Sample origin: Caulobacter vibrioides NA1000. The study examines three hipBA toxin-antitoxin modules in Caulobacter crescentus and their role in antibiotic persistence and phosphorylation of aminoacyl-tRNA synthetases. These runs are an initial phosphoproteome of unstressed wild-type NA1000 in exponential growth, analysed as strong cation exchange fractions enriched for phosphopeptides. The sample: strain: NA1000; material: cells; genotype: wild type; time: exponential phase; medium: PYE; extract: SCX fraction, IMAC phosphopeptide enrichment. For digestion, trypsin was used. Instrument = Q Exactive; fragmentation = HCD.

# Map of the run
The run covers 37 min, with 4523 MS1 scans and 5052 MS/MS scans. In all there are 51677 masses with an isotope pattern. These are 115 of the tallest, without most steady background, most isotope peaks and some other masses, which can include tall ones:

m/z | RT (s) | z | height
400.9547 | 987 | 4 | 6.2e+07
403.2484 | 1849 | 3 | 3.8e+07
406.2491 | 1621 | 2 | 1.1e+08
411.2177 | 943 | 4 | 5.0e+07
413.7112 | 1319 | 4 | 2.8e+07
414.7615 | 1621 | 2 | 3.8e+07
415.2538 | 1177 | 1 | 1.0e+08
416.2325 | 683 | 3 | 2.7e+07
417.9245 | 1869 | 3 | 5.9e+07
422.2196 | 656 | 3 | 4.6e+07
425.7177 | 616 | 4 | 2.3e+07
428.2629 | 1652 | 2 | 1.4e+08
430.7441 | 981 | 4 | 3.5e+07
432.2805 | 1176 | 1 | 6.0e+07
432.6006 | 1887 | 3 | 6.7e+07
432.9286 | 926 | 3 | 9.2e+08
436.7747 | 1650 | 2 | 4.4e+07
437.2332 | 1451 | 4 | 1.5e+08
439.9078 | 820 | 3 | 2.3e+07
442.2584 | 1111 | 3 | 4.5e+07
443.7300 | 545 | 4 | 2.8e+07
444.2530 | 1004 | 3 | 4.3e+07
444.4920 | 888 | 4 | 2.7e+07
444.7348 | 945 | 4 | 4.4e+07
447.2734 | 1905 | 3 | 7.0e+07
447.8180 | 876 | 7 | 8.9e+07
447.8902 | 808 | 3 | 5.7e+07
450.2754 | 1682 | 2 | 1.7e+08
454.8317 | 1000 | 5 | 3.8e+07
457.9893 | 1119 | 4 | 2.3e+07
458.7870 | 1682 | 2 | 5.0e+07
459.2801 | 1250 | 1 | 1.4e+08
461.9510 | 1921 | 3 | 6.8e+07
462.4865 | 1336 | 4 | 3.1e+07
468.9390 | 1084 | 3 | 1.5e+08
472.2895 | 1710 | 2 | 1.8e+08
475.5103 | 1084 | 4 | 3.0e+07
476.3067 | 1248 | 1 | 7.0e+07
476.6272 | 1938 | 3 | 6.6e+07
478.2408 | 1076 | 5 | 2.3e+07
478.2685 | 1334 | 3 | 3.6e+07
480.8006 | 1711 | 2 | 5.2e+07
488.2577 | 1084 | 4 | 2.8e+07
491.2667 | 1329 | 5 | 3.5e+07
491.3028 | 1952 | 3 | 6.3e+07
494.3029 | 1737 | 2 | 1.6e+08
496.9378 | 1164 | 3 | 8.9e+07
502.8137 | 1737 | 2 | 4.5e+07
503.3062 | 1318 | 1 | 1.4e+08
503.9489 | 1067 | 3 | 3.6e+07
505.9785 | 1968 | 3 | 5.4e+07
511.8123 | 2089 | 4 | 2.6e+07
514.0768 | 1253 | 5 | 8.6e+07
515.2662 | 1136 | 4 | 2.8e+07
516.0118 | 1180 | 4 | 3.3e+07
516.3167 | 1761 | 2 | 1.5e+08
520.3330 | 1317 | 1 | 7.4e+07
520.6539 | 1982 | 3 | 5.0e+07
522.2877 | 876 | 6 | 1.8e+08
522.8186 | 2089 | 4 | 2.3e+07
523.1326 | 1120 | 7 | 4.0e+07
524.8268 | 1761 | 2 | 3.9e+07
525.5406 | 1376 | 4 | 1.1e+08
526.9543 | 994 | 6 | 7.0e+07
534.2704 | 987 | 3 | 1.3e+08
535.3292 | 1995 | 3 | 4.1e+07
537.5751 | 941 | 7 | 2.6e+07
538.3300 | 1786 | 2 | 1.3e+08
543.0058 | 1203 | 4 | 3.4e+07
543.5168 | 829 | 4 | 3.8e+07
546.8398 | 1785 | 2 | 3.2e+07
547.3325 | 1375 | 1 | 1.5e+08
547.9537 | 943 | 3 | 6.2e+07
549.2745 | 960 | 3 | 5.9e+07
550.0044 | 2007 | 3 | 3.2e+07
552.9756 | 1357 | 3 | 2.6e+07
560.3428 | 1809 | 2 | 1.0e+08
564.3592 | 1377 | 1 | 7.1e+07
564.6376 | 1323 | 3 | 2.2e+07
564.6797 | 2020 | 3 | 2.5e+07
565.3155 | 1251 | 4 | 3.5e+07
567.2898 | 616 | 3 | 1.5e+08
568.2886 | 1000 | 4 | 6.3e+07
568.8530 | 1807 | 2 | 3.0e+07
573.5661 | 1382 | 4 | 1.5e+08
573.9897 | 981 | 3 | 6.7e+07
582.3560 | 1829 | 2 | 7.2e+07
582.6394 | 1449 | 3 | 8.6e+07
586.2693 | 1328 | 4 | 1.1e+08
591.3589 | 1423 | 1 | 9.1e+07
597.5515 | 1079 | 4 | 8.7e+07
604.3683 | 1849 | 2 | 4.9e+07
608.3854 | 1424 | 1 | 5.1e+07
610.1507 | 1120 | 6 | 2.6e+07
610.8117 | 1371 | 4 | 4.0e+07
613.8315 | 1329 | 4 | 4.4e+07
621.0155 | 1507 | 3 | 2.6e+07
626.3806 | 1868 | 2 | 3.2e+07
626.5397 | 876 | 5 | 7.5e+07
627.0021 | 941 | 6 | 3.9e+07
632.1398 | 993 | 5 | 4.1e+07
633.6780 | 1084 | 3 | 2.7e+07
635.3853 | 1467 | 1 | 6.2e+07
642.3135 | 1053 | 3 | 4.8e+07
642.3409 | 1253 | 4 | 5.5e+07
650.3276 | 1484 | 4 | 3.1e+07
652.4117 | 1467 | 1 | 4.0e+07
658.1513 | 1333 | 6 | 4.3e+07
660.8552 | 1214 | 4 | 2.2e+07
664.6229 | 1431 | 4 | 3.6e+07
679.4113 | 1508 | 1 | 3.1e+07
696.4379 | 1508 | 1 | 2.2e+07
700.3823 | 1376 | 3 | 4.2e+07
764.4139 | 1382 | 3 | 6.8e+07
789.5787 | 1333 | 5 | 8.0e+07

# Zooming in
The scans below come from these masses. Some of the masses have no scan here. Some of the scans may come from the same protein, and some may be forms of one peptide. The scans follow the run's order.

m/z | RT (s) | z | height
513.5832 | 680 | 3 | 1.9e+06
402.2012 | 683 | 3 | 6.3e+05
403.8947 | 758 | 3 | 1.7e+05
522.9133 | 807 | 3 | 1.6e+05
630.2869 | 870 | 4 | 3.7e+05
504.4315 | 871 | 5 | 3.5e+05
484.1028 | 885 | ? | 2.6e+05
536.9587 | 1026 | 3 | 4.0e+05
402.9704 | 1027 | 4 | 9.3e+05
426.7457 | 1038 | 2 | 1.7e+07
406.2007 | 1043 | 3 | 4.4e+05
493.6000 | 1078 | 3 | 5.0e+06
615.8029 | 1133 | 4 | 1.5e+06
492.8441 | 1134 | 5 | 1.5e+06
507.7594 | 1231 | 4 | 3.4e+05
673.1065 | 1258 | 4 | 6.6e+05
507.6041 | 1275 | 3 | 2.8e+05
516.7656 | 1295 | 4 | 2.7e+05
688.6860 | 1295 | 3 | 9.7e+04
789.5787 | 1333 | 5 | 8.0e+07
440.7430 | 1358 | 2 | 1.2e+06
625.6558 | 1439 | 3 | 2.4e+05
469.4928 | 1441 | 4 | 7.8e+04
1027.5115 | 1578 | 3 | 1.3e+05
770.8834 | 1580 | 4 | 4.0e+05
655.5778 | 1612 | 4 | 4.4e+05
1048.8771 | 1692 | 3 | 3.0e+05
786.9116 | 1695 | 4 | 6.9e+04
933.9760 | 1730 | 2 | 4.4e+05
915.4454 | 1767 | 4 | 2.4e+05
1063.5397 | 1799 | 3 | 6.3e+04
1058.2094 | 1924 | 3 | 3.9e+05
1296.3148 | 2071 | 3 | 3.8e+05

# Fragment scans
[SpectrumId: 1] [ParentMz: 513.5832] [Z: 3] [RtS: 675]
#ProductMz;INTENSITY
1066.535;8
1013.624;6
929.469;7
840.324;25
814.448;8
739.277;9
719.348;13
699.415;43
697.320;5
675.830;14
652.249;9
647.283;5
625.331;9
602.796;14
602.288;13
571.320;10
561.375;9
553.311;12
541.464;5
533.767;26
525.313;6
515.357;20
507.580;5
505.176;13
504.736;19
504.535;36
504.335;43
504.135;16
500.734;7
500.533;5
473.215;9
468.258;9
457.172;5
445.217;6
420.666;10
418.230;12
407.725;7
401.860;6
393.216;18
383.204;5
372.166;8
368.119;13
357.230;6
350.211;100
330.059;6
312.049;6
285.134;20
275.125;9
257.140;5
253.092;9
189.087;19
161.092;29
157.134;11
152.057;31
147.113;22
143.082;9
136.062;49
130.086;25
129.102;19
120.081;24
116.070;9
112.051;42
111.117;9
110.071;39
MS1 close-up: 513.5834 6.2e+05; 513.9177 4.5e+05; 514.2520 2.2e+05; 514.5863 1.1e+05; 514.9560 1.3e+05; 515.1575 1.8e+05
Proposed peptides:
1. TSFHHDDPERAVK (prob. 99%)
Assignments:
ion	m/z
imm H	110.07
imm F	120.08
y1-H2O	129.10
y1-NH3	130.09
y1	147.11
a2	161.09
b2	189.09
internal-HD	253.09
internal-FH-CO	257.14
internal-HH	275.13
internal-FH	285.13
y6²⁺	350.21
internal-HDD	368.12
internal-SFH	372.17
internal-PER	383.20
y7²⁺	407.73
b7²⁺	420.67
a4	445.22
b4	473.22
internal-HHDD	505.18
prec-H2O³⁺	507.58
y9²⁺	533.77
internal-PERAV	553.31
b11²⁺	647.28
y11²⁺	675.83
y6	699.42
y12²⁺	719.35
y7	814.45
b7	840.32
y8	929.47
y9	1066.54

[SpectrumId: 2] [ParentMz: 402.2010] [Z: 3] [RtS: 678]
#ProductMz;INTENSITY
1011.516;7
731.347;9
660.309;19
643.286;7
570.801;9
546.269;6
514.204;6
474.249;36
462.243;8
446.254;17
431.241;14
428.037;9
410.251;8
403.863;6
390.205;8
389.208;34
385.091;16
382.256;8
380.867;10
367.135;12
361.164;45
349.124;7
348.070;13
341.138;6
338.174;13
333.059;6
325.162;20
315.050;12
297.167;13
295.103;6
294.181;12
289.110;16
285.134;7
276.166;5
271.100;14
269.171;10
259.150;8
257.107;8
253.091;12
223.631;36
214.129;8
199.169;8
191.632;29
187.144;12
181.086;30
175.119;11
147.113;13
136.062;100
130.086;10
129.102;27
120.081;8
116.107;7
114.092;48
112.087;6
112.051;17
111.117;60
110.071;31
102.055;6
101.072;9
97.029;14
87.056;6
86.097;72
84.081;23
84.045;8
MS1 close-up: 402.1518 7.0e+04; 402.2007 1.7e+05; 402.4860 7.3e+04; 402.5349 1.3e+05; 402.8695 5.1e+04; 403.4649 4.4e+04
Proposed peptides:
1. RGM[Oxidation]IANDHFK (prob. 99%)
Assignments:
ion	m/z
imm K-NH3	84.08
imm L/I	86.10
imm N	87.06
imm H	110.07
imm R-NH3	112.09
imm F	120.08
y1-H2O	129.10
y1-NH3	130.09
y1	147.11
b3²⁺	181.09
b2	214.13
y2	294.18
b3-CH4SO	297.17
b3	361.16
internal-NDH	367.14
prec-CH4SO³⁺	380.87
b4-CH4SO	410.25
y3	431.24
a4	446.25
b4	474.25
internal-NDHF	514.20
y4	546.27
y5-NH3	643.29
y5	660.31
y6	731.35

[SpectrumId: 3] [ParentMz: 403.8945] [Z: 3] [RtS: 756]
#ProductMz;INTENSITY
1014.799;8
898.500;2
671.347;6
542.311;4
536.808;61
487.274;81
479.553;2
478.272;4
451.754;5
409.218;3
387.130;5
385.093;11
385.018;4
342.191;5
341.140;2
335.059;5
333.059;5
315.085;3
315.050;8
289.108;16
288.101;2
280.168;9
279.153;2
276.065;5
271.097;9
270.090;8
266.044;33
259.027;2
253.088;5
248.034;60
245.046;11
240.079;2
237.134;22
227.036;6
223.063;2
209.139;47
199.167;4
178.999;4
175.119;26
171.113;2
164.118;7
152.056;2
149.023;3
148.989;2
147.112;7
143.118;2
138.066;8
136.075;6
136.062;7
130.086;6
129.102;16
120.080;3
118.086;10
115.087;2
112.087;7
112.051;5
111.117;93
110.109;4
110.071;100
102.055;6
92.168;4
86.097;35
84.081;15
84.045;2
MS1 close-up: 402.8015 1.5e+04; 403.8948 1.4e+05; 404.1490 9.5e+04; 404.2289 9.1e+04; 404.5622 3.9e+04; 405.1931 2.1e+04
Proposed peptides:
1. HVATLERVER (prob. 99%)
Assignments:
ion	m/z
imm E-H2O	84.05
imm L/I	86.10
imm E	102.06
imm H	110.07
imm R-NH3	112.09
internal-VA-CO	143.12
internal-VA	171.11
y1	175.12
a2	209.14
b2	237.13
y4²⁺	280.17
b4	409.22
y7²⁺	451.75
y8-H2O²⁺	478.27
y8²⁺	487.27
y9²⁺	536.81
y5-NH3	671.35

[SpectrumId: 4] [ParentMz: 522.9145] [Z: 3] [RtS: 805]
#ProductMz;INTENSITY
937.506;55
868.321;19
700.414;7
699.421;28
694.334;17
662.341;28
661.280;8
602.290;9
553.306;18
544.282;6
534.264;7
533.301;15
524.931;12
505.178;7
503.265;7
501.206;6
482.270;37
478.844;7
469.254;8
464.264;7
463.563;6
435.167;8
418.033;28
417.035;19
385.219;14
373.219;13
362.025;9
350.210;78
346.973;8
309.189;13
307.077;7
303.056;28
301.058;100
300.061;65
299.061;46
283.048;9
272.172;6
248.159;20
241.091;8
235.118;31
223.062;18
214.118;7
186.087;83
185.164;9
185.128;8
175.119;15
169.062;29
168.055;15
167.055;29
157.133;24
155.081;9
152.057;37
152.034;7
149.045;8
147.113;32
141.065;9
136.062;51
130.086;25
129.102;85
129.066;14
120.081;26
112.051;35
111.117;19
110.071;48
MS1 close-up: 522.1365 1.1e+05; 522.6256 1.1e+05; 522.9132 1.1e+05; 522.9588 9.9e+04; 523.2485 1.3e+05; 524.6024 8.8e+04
Proposed peptides:
1. [Formyl]-TSFHHDDPERAVK (prob. 35%)
Assignments:
ion	m/z
imm H	110.07
imm F	120.08
y1-H2O	129.10
y1-NH3	130.09
y1	147.11
y6²⁺	350.21
b4	501.21
y10²⁺	602.29
b11²⁺	661.28
y6	699.42
b7	868.32

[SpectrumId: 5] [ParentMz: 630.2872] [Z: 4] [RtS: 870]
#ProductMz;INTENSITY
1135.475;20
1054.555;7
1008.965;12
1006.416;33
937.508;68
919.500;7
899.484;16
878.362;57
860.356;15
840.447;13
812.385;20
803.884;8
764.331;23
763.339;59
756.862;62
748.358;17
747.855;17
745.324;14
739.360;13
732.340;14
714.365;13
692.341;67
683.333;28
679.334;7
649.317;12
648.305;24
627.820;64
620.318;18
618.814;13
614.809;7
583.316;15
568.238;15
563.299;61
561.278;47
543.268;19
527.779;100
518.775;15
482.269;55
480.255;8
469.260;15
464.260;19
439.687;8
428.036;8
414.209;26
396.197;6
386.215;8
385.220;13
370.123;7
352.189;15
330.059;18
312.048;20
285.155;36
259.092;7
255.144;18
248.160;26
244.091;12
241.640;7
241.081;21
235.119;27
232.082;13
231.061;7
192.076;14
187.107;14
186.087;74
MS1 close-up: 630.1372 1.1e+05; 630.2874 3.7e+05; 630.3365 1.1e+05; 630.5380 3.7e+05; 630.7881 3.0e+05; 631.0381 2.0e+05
Proposed peptides:
1. ERGAFSDDQEEEAPSRPAGPHVH (prob. 99%)
Assignments:
ion	m/z
internal-DD	231.06
internal-PH	235.12
internal-EE-H2O	241.08
internal-DQ	244.09
y2	255.14
internal-EE	259.09
y10³⁺	352.19
a4	386.22
b4-H2O	396.20
b4	414.21
b8²⁺	439.69
y10-H2O²⁺	518.78
y10²⁺	527.78
b5-H2O	543.27
b5	561.28
y11²⁺	563.30
b10²⁺	568.24
y12-H2O²⁺	618.81
a6	620.32
y12²⁺	627.82
b6	648.31
y13-H2O²⁺	683.33
y13²⁺	692.34
y7	714.37
b7-H2O	745.32
y14-H2O²⁺	747.86
y14-NH3²⁺	748.36
y14²⁺	756.86
b7	763.34
y15-NH3²⁺	812.39
b8-H2O	860.36
b8	878.36
b9	1006.42
y10	1054.56
b10	1135.48

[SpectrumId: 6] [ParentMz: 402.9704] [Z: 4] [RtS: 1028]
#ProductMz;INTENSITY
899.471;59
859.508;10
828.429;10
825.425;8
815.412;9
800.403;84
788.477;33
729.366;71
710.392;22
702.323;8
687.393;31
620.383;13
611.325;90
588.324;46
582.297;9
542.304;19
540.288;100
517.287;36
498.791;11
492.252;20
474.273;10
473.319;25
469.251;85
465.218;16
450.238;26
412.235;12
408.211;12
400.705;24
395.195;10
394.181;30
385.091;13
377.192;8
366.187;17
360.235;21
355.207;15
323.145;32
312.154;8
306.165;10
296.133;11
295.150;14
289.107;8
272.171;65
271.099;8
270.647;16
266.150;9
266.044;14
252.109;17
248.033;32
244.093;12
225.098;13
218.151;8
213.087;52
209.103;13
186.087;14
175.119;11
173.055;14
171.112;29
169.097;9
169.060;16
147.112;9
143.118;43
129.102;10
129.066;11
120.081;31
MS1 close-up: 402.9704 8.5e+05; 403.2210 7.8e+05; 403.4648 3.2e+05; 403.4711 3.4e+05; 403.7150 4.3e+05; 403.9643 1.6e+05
Proposed peptides:
1. VAFRVNPDVAAGGHAK (prob. 99%)
Assignments:
ion	m/z
imm F	120.08
y1-H2O	129.10
a2	143.12
y1	147.11
b2	171.11
internal-AGG	186.09
y2	218.15
internal-GGH	252.11
y6²⁺	270.65
y7²⁺	306.17
internal-PDV	312.15
internal-AGGH	323.15
y3	355.21
b8²⁺	450.24
y5	469.25
internal-FRVN	517.29
y6	540.29
y7	611.33
b6	687.39
y8	710.39
y9	825.43
b8	899.47

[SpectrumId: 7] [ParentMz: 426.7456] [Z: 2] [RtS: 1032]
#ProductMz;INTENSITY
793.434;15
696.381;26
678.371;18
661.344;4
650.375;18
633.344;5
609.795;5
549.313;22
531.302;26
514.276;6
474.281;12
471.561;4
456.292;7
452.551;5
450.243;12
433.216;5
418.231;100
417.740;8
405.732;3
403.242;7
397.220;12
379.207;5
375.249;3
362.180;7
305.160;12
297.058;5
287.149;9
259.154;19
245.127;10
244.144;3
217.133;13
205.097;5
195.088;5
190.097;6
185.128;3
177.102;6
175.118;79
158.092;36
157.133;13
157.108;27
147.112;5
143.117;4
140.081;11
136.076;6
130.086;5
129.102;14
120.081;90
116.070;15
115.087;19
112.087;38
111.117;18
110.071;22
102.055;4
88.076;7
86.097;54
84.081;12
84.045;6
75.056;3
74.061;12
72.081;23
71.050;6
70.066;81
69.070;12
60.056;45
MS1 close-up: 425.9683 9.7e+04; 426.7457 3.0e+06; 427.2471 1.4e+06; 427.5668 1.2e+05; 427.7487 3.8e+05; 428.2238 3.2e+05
Proposed peptides:
1. RFVAGFR (prob. 99%)
Assignments:
ion	m/z
imm V	72.08
imm R-NH3	112.09
imm F	120.08
y1-H2O	157.11
y1-NH3	158.09
y1	175.12
internal-GF-CO	177.10
internal-GF	205.10
b2-NH3	287.15
y2-NH3	305.16
y3-NH3	362.18
a3	375.25
y3	379.21
b3	403.24
prec-H2O²⁺	417.74
prec-NH3²⁺	418.23
y4-NH3	433.22
y4	450.24
b4	474.28
b5-NH3	514.28
b5	531.30
y5	549.31
a6	650.38
b6-NH3	661.34
b6	678.37
y6	696.38

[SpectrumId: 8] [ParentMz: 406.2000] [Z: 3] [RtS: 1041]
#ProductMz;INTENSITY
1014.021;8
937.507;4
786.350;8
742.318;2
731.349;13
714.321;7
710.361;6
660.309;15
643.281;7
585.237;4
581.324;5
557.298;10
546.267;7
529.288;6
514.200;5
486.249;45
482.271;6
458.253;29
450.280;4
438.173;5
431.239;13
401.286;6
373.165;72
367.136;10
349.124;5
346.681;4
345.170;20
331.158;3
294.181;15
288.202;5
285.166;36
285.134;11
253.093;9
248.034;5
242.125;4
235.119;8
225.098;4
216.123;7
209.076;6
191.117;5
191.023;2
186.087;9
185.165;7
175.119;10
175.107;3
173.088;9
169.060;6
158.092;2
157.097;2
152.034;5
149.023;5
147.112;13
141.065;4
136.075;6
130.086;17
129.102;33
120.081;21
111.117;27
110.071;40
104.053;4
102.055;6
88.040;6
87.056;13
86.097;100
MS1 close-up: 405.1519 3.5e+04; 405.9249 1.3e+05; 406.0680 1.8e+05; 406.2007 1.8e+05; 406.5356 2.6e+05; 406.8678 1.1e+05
Compared with scan 2, the neutral mass is about 12.00 Da heavier. The peaks in common include that scan's y1, y2, y3, y4, y5 and y6. Shifted by that mass: that scan's b3 to 373.17, b4 to 486.25.
Proposed peptides:
1. [Formyl]-RGMIANDHFK (prob. 85%)
Assignments:
ion	m/z
imm L/I	86.10
imm N	87.06
imm D	88.04
imm M	104.05
imm H	110.07
imm F	120.08
y1-H2O	129.10
y1-NH3	130.09
y1	147.11
internal-AN-CO	158.09
internal-AN	186.09
y3²⁺	216.12
b2-NH3	225.10
b2	242.13
internal-DH	253.09
internal-HF	285.13
y2	294.18
a3	345.17
internal-NDH	367.14
b3	373.17
y3	431.24
internal-ANDH	438.17
a4	458.25
b4	486.25
internal-NDHF	514.20
y4	546.27
y5-NH3	643.28
y5	660.31
y6-NH3	714.32
y6	731.35
b7	786.35

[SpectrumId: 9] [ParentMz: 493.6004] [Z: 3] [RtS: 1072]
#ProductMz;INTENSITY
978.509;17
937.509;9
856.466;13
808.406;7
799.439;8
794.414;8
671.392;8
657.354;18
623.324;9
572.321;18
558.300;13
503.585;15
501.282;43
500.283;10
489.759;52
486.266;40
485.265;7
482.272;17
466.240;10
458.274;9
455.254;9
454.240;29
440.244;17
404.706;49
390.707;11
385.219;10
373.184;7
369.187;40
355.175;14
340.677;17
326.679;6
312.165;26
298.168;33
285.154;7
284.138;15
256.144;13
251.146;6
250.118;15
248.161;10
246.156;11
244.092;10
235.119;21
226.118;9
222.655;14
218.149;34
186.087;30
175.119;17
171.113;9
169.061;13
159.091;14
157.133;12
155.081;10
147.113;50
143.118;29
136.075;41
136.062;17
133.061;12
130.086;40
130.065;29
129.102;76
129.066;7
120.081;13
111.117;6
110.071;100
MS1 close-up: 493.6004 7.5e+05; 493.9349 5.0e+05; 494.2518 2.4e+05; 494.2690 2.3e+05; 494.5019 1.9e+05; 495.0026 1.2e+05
Proposed peptides:
1. DRTLHGGAVAPWAK (prob. 99%)
Assignments:
ion	m/z
imm H	110.07
internal-GA	129.07
y1-H2O	129.10
y1-NH3	130.09
internal-AV-CO	143.12
y1	147.11
imm W	159.09
internal-AV	171.11
internal-GGA	186.09
y2	218.15
y4²⁺	251.15
internal-PW-CO	256.14
internal-PW	284.14
internal-GGAV	285.15
b5²⁺	312.17
b6²⁺	340.68
b3-H2O	355.18
b7²⁺	369.19
b3	373.18
b8²⁺	404.71
b9²⁺	454.24
y13³⁺	455.25
a4	458.27
b4	486.27
b10²⁺	489.76
y4	501.28
y5	572.32
b5	623.32
y6	671.39
y8	799.44
b8	808.41
y9	856.47
b10	978.51

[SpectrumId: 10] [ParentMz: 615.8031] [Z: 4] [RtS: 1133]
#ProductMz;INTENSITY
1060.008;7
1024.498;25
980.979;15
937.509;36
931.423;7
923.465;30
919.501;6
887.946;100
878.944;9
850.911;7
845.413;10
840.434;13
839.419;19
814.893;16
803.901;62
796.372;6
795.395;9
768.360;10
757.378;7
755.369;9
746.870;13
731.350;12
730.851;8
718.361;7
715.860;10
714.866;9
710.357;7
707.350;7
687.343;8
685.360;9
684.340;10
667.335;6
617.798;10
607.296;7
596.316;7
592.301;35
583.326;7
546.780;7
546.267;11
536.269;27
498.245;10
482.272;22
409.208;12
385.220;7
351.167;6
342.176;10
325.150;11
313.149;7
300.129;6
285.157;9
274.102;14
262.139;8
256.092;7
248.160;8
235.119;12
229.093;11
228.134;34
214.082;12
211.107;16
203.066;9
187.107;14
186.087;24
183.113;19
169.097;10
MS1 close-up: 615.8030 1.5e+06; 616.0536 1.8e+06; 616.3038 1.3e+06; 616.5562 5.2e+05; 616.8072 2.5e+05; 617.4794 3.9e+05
Proposed peptides:
1. LNNASDAPAPHERIEGLEHFDK (prob. 99%)
Assignments:
ion	m/z
internal-AP	169.10
internal-NA	186.09
internal-SD	203.07
b2-NH3	211.11
b2	228.13
internal-NN	229.09
internal-PH	235.12
internal-ASD-H2O	256.09
y2	262.14
internal-ASD	274.10
internal-NNA	300.13
b3-NH3	325.15
b3	342.18
y3	409.21
y13³⁺	536.27
y4	546.27
y15³⁺	592.30
y12²⁺	755.37
y13-NH3²⁺	795.40
y13²⁺	803.90
y14²⁺	839.42
y7	845.41
y15-H2O²⁺	878.94
y15²⁺	887.95
y16²⁺	923.47
y17²⁺	980.98
y18²⁺	1024.50
y19²⁺	1060.01

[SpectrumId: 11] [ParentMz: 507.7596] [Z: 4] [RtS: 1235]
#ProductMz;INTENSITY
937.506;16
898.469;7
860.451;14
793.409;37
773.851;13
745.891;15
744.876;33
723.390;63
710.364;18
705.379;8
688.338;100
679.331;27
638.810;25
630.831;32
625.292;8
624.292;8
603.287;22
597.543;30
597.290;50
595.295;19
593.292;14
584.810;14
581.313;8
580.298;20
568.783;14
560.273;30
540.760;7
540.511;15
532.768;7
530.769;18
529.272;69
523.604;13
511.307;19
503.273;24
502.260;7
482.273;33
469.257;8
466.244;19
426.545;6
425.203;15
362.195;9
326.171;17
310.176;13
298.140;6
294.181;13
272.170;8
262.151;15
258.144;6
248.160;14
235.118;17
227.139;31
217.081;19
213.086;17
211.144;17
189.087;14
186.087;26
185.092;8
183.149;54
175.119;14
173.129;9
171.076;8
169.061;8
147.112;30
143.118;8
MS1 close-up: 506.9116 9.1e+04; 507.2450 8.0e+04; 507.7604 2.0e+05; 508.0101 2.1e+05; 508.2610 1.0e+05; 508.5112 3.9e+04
Proposed peptides: none found

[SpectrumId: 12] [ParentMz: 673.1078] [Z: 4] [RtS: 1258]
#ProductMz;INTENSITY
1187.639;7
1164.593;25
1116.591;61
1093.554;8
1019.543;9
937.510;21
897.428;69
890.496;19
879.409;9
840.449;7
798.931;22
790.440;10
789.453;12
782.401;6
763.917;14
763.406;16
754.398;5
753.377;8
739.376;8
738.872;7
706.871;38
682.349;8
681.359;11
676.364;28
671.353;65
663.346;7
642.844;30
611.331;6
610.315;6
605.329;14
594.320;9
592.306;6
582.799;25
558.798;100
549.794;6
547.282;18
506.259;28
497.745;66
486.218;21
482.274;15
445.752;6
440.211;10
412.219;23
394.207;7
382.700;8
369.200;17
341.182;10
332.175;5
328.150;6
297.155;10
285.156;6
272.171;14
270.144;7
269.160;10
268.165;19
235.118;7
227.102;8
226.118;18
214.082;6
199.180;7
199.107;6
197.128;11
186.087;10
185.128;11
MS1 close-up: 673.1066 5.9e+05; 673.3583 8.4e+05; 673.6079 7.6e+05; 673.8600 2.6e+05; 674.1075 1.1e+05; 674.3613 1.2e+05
Proposed peptides:
1. TPAAAPTATDPVAIAGPAPETIAVHGHR (prob. 95%)
Assignments:
ion	m/z
internal-AI	185.13
internal-PV	197.13
b2	199.11
internal-AGP	226.12
internal-PE	227.10
internal-PVA	268.17
b3	270.14
internal-AGPA	297.16
internal-PET	328.15
b4	341.18
y3	369.20
b5-H2O	394.21
b5	412.22
y8²⁺	445.75
internal-PTATD	486.22
y4	506.26
y10-H2O²⁺	549.79
y10²⁺	558.80
b7-H2O	592.31
y11²⁺	594.32
y5	605.33
b7	610.32
y12²⁺	642.84
b8-H2O	663.35
y13²⁺	671.35
y6	676.36
b8	681.36
y14²⁺	706.87
y15-H2O²⁺	754.40
y15²⁺	763.41
b9	782.40
y7	789.45
y16²⁺	798.93
b10-H2O	879.41
y8	890.50
b10	897.43
y9	1019.54
b12	1093.55
y10	1116.59
b13	1164.59
y11	1187.64

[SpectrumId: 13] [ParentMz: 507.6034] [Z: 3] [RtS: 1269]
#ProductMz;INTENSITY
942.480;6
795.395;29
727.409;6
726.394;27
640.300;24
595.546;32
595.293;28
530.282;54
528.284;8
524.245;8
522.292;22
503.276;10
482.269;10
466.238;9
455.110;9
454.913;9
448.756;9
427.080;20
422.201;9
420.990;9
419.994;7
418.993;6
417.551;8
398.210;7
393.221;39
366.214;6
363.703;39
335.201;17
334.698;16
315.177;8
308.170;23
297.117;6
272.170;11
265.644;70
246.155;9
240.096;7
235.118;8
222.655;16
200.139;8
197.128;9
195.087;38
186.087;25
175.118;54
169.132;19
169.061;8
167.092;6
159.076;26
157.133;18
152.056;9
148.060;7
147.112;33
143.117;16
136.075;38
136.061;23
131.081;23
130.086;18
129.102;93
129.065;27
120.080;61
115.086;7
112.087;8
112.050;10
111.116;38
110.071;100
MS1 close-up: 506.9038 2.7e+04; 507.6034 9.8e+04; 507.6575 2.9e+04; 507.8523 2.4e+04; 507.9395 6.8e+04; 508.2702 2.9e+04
Proposed peptides:
1. SAIGHLTDPVHFAR (prob. 99%)
Assignments:
ion	m/z
imm H	110.07
imm R-NH3	112.09
imm F	120.08
a2	131.08
b2	159.08
internal-GH-CO	167.09
internal-PV-CO	169.13
y1	175.12
internal-GH	195.09
internal-PV	197.13
y2	246.16
y4²⁺	265.64
internal-IGH	308.17
y5²⁺	315.18
y6²⁺	363.70
y3	393.22
b8²⁺	398.21
y12³⁺	454.91
b5	466.24
y9²⁺	528.28
y4	530.28
y6	726.39
b8	795.40
y8	942.48

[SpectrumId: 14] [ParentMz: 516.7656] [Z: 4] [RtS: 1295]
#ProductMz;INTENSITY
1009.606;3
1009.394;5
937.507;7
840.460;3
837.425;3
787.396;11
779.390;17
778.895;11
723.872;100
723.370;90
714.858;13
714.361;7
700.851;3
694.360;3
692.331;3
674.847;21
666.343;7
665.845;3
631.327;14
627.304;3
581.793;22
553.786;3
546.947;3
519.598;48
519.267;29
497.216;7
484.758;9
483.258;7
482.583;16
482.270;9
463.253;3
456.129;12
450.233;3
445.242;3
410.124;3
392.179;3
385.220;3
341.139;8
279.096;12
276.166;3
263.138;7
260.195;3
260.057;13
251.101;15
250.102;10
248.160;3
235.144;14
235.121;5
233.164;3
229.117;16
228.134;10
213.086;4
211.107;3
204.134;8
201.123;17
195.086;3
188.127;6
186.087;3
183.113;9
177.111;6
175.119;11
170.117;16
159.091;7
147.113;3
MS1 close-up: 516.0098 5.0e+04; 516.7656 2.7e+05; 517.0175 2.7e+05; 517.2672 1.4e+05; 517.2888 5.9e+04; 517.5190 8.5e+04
Proposed peptides:
1. LDYVQPSVGHYGVFNGRR (prob. 99%)
Assignments:
ion	m/z
y1	175.12
a2	201.12
b2-H2O	211.11
b2	229.12
b3	392.18
y12³⁺	450.23
y13³⁺	482.58
y8²⁺	484.76
y10²⁺	581.79
y11²⁺	631.33
y12-H2O²⁺	665.85
y12-NH3²⁺	666.34
y12²⁺	674.85
y13-H2O²⁺	714.36
y13-NH3²⁺	714.86
y13²⁺	723.37
y13²⁺+i	723.87
y14-NH3²⁺	778.90
y14-NH3²⁺+i	779.39
y14²⁺	787.40

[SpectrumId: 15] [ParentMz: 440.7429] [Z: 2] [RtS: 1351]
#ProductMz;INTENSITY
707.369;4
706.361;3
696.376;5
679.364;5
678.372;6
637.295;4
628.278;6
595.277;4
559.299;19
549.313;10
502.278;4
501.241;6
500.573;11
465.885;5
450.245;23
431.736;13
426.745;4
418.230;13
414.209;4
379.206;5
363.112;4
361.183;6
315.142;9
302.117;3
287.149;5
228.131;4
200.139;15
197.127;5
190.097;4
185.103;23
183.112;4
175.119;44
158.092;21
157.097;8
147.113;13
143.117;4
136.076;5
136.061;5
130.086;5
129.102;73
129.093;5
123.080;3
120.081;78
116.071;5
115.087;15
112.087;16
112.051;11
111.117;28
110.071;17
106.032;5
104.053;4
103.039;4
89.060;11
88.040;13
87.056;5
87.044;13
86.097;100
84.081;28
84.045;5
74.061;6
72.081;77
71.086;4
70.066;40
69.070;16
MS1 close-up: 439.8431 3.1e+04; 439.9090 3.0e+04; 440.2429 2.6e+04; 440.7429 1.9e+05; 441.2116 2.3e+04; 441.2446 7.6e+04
Relative to scan 7, this peptide measures about 27.99 Da heavier. Recurring here: scan 7's y1, y3, y4, y5 and y6. Shifted by that mass: that scan's b4 to 502.28, b5 to 559.30, b6 to 706.36.
Proposed peptides:
1. [Formyl]-RFVAGFR (prob. 85%)
Assignments:
ion	m/z
imm V	72.08
imm R-NH3	112.09
imm F	120.08
y1-NH3	158.09
y1	175.12
b1	185.10
b2-NH3	315.14
y3	379.21
b3-NH3	414.21
prec-H2O²⁺	431.74
y4	450.25
b4	502.28
y5	549.31
b5	559.30
a6	678.37
y6-NH3	679.36
y6	696.38
b6	706.36

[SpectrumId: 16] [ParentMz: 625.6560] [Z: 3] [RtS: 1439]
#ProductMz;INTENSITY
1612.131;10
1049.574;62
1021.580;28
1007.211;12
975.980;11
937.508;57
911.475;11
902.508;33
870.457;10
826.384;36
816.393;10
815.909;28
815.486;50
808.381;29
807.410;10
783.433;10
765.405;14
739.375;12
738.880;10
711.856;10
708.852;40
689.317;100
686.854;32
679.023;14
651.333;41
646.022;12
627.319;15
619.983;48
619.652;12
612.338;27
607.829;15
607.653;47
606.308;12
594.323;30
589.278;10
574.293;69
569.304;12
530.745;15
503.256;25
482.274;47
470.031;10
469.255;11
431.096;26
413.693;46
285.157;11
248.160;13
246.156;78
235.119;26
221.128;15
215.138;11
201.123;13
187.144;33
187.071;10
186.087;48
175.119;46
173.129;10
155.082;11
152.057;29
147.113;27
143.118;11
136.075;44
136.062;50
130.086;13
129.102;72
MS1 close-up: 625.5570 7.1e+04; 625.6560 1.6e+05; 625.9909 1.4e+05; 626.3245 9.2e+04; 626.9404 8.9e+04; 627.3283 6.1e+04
Proposed peptides:
1. RLIFLGDSFHDAAGEAR (prob. 99%)
Assignments:
ion	m/z
y1	175.12
internal-DA	187.07
y2	246.16
y8²⁺	413.69
y5	503.26
y10²⁺	530.75
y6	574.29
prec-H2O³⁺	619.65
prec-NH3³⁺	619.98
b11²⁺	651.33
b12²⁺	686.85
y7	689.32
b7	815.49
y8	826.38
b8	902.51
a9	1021.58
b9	1049.57

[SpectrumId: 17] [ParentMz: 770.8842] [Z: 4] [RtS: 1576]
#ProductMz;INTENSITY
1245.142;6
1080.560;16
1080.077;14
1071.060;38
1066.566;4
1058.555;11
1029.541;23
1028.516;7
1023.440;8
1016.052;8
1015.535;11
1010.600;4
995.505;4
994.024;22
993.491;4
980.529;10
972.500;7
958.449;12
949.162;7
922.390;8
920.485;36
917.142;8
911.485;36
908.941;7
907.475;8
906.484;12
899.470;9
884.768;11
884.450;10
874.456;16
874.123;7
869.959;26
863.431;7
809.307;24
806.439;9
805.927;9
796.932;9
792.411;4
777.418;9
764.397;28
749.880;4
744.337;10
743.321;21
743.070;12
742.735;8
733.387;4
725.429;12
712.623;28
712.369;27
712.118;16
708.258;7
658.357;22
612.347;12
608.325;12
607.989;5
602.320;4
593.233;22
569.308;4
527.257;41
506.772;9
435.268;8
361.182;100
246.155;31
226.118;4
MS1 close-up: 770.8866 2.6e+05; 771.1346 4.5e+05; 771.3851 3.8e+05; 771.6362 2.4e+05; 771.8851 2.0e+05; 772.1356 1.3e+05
Proposed peptides:
1. SVRAPTLGETFRPPTQTFATITDPC[Dioxidation]DAR (prob. 85%)
Assignments:
ion	m/z
y2	246.16
y3	361.18
b10²⁺	506.77
y5	593.23
b6	612.35
b12²⁺	658.36
y6	708.26
b7	725.43
b15-H2O²⁺	796.93
b15²⁺	805.93
y7	809.31
b16²⁺	869.96
b9	911.49
b17²⁺	920.49
y8	922.39
b18²⁺	994.02
b10-NH3	995.51
y9	1023.44
b19²⁺	1029.54
b20-H2O²⁺	1071.06

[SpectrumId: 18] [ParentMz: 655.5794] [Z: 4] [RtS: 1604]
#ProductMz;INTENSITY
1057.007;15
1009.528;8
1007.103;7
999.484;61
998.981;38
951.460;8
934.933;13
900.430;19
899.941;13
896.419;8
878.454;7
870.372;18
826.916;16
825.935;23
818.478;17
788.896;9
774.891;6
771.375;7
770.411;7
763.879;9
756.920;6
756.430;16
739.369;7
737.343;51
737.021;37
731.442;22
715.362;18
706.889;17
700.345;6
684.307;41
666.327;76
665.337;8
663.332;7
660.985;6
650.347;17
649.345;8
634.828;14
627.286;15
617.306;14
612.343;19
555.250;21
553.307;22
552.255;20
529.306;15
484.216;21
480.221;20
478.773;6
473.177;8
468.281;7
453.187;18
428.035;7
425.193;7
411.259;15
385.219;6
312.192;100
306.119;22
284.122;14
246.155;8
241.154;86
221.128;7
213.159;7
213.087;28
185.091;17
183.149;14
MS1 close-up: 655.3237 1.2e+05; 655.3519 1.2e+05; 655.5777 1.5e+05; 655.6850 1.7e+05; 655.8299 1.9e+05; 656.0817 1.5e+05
Proposed peptides:
1. [Formyl]-LVAVPDPTAEADRAWFDAHPERK (prob. 35%)
Assignments:
ion	m/z
a2	213.16
b2	241.15
b3	312.19
b4	411.26
y4	529.31
y5-NH3	649.35
y17³⁺	666.33
y19³⁺	737.02
y15²⁺	899.94
y17²⁺	998.98
y8	999.48

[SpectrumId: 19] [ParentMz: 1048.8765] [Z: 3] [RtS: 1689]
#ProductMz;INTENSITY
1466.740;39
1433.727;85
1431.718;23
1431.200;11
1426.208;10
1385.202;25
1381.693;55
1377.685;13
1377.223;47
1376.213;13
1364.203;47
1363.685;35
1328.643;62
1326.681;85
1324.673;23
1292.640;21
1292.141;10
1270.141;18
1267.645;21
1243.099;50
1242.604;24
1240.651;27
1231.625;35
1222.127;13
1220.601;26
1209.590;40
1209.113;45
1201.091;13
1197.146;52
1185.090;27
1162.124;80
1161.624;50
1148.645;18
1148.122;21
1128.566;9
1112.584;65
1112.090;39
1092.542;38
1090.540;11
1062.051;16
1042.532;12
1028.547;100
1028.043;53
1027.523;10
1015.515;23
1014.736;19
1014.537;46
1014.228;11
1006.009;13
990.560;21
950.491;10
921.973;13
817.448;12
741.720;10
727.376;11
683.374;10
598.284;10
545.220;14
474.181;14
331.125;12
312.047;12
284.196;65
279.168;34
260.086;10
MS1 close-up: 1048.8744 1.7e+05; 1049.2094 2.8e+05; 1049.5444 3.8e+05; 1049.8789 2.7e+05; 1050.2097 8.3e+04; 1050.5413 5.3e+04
Proposed peptides:
1. LVAVDNAPQDVRRPTPPPMPAVASGDVDLF (prob. 90%)
Assignments:
ion	m/z
internal-SGD	260.09
y2	279.17
b3	284.20
internal-ASGD	331.13
b7	683.37
b19²⁺	1028.04
b19²⁺+i	1028.55
y11	1090.54
b21²⁺	1112.09
b21²⁺+i	1112.58
b22²⁺	1161.62
b22²⁺+i	1162.12
b23²⁺	1197.15
y23²⁺	1231.63
b24²⁺	1240.65
b26²⁺	1326.68
b27²⁺	1376.21
y26²⁺	1381.69
y27²⁺	1431.20
b28²⁺	1433.73
y28²⁺	1466.74

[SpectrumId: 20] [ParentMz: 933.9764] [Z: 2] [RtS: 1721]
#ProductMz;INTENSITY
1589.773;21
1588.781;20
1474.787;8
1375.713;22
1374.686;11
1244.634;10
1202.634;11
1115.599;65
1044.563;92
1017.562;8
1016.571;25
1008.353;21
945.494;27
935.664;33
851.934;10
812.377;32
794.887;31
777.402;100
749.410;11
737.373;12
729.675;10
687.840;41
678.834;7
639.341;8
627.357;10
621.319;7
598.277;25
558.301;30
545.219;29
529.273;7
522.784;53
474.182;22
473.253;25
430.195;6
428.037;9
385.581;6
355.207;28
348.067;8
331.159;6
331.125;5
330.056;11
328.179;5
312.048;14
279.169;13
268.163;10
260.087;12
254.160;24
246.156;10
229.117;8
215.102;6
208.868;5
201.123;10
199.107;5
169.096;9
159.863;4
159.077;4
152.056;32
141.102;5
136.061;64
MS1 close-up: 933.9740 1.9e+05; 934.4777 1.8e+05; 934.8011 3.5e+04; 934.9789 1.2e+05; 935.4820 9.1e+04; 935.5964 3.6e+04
Relative to scan 19, the neutral mass is about 1277.67 Da lighter. The peaks in common include scan 19's y2. Moved by the same mass, divided by the ion's charge: scan 19's b21²⁺ to 473.25 (b9²⁺ here), b22²⁺ to 522.78 (b10²⁺ here), b23²⁺ to 558.30 (b11²⁺ here), b26²⁺ to 687.84 (b14²⁺ here), b27²⁺ to 737.37 (b15²⁺ here).
Proposed peptides:
1. RPTPPPMPAVASGDVDLF (prob. 99%)
Assignments:
ion	m/z
internal-PA-CO	141.10
internal-AS	159.08
internal-PA	169.10
internal-PT	199.11
internal-DL-CO	201.12
internal-DV	215.10
internal-DL	229.12
b2	254.16
internal-SGD	260.09
internal-PAV	268.16
y2	279.17
internal-ASGD	331.13
b3	355.21
b9²⁺	473.25
b10²⁺	522.78
b11²⁺	558.30
b13-H2O²⁺	621.32
b14-H2O²⁺	678.83
b14²⁺	687.84
b15²⁺	737.37
a7	749.41
b7	777.40
b16²⁺	794.89
b9	945.49
a10	1016.57
b10	1044.56
b11	1115.60
b12	1202.63
b14	1374.69
b16	1588.78
b16+i	1589.77

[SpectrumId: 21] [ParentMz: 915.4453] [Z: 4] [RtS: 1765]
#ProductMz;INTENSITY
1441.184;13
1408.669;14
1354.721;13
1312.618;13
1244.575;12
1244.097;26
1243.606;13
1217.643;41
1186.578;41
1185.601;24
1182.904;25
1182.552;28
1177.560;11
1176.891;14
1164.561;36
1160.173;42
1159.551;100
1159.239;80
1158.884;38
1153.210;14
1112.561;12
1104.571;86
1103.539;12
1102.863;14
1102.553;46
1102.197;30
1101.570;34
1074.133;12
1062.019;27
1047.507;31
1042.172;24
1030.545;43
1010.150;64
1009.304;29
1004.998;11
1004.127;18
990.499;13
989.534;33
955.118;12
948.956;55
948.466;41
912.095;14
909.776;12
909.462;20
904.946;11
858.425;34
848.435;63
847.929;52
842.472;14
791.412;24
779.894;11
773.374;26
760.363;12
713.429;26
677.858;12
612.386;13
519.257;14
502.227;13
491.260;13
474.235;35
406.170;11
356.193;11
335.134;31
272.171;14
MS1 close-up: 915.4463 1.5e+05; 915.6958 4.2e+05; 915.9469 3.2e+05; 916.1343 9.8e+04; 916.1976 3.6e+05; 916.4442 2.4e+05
Proposed peptides:
1. LAGNYLFEQHDFTNISNPNEHIDFETGLGLPR (prob. 99%)
Assignments:
ion	m/z
y2	272.17
internal-GNY	335.13
b4	356.19
internal-AGNY	406.17
a5	491.26
b5-NH3	502.23
b5	519.26
y6	612.39
y12²⁺	677.86
y7	713.43
y8	842.47
y15²⁺	847.93
y15²⁺+i	848.44
y16²⁺	904.95
y17²⁺	948.47
y9	989.53
y18²⁺	1005.00
y27³⁺	1047.51
y19²⁺	1062.02
y20-H2O²⁺	1103.54
y10	1104.57
y20²⁺	1112.56
y30³⁺	1158.88
y21-NH3²⁺	1177.56
y31³⁺	1182.55
y11	1217.64
y22²⁺	1243.61
y22²⁺+i	1244.10
y12	1354.72

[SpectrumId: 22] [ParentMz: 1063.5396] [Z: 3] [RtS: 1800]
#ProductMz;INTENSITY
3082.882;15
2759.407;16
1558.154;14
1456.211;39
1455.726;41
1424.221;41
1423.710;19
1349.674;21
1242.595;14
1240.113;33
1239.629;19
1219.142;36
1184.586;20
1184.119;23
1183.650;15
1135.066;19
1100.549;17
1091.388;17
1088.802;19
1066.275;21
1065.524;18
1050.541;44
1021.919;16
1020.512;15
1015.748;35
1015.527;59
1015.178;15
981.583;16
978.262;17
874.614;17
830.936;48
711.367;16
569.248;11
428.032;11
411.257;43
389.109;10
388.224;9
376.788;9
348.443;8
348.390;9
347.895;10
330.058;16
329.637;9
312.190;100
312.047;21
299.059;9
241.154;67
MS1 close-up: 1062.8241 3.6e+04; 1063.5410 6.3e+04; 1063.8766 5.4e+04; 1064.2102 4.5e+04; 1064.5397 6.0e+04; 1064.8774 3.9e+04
Proposed peptides:
1. [Formyl]-LVAVDNAPQDVRRPTPPPM[Oxidation]PAVASGDVDLF (prob. 40%)
Assignments:
ion	m/z
b2	241.15
b3	312.19
b4	411.26
b7	711.37
b15²⁺	830.94
b23²⁺	1219.14
y23²⁺	1239.63
b28²⁺	1455.73

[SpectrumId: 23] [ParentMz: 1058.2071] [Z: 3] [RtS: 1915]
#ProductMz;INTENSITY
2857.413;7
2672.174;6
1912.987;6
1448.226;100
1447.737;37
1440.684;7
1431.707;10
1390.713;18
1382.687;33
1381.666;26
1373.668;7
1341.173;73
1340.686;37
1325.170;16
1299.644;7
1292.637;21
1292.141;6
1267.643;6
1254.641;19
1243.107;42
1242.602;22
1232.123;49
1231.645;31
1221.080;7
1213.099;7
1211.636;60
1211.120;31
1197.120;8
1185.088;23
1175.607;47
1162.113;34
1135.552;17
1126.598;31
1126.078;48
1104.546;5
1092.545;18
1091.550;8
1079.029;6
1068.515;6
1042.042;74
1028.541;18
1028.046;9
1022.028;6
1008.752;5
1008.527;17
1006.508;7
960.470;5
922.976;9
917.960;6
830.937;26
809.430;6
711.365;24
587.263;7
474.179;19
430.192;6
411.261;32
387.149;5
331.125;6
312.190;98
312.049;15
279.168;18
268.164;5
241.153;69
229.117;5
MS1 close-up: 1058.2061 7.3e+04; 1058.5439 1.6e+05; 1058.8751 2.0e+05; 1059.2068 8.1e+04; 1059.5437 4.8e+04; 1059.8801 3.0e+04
Proposed peptides:
1. [Formyl]-LVAVDNAPQDVRRPTPPPMPAVASGDVDLF (prob. 35%)
Assignments:
ion	m/z
internal-DL	229.12
b2	241.15
internal-PAV	268.16
y2	279.17
b3	312.19
internal-ASGD	331.13
internal-GDVD	387.15
b4	411.26
b7	711.37
b15²⁺	830.94
b19²⁺	1042.04
b21²⁺	1126.08
b22²⁺	1175.61
b23²⁺	1211.12
y23²⁺	1231.65
b24²⁺	1254.64
b26²⁺	1340.69
y26²⁺	1381.67
b28²⁺	1447.74

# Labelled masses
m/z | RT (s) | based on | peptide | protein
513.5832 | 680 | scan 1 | TSFHHDDPERAVK | cheD
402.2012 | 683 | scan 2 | RGM[Oxidation]IANDHFK | Dihydrolipoyl dehydrogenase (A0A0H3C3C8)
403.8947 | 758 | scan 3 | HVATLERVER | Cytosine-specific methyltransferase (A0A0H3C5I3)
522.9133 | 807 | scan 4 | [Formyl]-TSFHHDDPERAVK (only a guess) | cheD, if the peptide is right
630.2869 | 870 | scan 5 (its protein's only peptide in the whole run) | ERGAFSDDQEEEAPSRPAGPHVH | Uncharacterized protein (A0A0H3C9Y6) (rests on one peptide)
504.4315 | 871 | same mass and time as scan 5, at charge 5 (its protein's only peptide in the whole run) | ERGAFSDDQEEEAPSRPAGPHVH | Uncharacterized protein (A0A0H3C9Y6) (rests on one peptide)
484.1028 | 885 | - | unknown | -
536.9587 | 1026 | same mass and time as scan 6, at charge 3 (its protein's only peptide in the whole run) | VAFRVNPDVAAGGHAK | lysA (rests on one peptide)
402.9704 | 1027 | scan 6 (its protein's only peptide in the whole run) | VAFRVNPDVAAGGHAK | lysA (rests on one peptide)
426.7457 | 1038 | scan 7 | RFVAGFR | chvT
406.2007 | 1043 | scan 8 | [Formyl]-RGMIANDHFK | Dihydrolipoyl dehydrogenase (A0A0H3C3C8)
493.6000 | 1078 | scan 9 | DRTLHGGAVAPWAK | uvrA
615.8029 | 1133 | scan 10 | LNNASDAPAPHERIEGLEHFDK | uvrA
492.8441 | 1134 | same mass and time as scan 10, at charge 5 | LNNASDAPAPHERIEGLEHFDK | uvrA
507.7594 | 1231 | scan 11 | unknown | -
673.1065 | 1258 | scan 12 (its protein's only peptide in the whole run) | TPAAAPTATDPVAIAGPAPETIAVHGHR | Zinc-finger domain protein (A0A0H3C5C9) (rests on one peptide)
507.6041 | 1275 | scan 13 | SAIGHLTDPVHFAR | Cytosine-specific methyltransferase (A0A0H3C5I3)
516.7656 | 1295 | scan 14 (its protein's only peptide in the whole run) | LDYVQPSVGHYGVFNGRR | Poly(3-hydroxyalkanoate) depolymerase (A0A0H3C4T8) (rests on one peptide)
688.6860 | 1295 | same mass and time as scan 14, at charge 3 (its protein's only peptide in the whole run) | LDYVQPSVGHYGVFNGRR | Poly(3-hydroxyalkanoate) depolymerase (A0A0H3C4T8) (rests on one peptide)
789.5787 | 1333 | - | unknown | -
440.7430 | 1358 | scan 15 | [Formyl]-RFVAGFR | chvT
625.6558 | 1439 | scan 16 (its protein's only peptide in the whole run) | RLIFLGDSFHDAAGEAR | DNA ligase-associated metallophosphoesterase (A0A0H3CB61) (rests on one peptide)
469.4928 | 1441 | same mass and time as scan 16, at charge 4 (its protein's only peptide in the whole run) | RLIFLGDSFHDAAGEAR | DNA ligase-associated metallophosphoesterase (A0A0H3CB61) (rests on one peptide)
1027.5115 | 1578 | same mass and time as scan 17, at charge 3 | SVRAPTLGETFRPPTQTFATITDPC[Dioxidation]DAR | chvT
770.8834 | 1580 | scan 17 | SVRAPTLGETFRPPTQTFATITDPC[Dioxidation]DAR | chvT
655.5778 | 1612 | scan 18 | [Formyl]-LVAVPDPTAEADRAWFDAHPERK (only a guess) | Uncharacterized protein (A0A0H3C776), if the peptide is right
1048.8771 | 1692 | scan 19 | LVAVDNAPQDVRRPTPPPMPAVASGDVDLF | cheD
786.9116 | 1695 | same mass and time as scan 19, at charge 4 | LVAVDNAPQDVRRPTPPPMPAVASGDVDLF | cheD
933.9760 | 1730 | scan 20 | RPTPPPMPAVASGDVDLF | cheD
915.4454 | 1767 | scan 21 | LAGNYLFEQHDFTNISNPNEHIDFETGLGLPR | chvT
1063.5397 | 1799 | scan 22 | [Formyl]-LVAVDNAPQDVRRPTPPPM[Oxidation]PAVASGDVDLF (only a guess) | cheD, if the peptide is right
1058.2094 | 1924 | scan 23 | [Formyl]-LVAVDNAPQDVRRPTPPPMPAVASGDVDLF (only a guess) | cheD, if the peptide is right
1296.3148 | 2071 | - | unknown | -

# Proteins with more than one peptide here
- Scans 1, 19 and 20: 3 peptides of Probable chemoreceptor glutamine deamidase CheD (cheD, B8GZ98). These scans cover residues 2-14 and 158-187 of its 187 residues. Scans 4, 22 and 23 may belong here too.
- Scans 3 and 13: 2 peptides of Cytosine-specific methyltransferase (CCNA_01085, A0A0H3C5I3). These scans cover residues 132-141 and 199-212 of its 335 residues.
- Scans 7, 15, 17 and 21: 3 peptides of TonB-dependent outer membrane receptor ChvT (chvT, A0A0H3CCA6). These scans cover residues 493-499, 754-781 and 948-979 of its 1093 residues.
- Scans 9 and 10: 2 peptides of UvrABC system protein A (uvrA, A0A0H3CB72). These scans cover residues 307-320 and 672-693 of its 968 residues.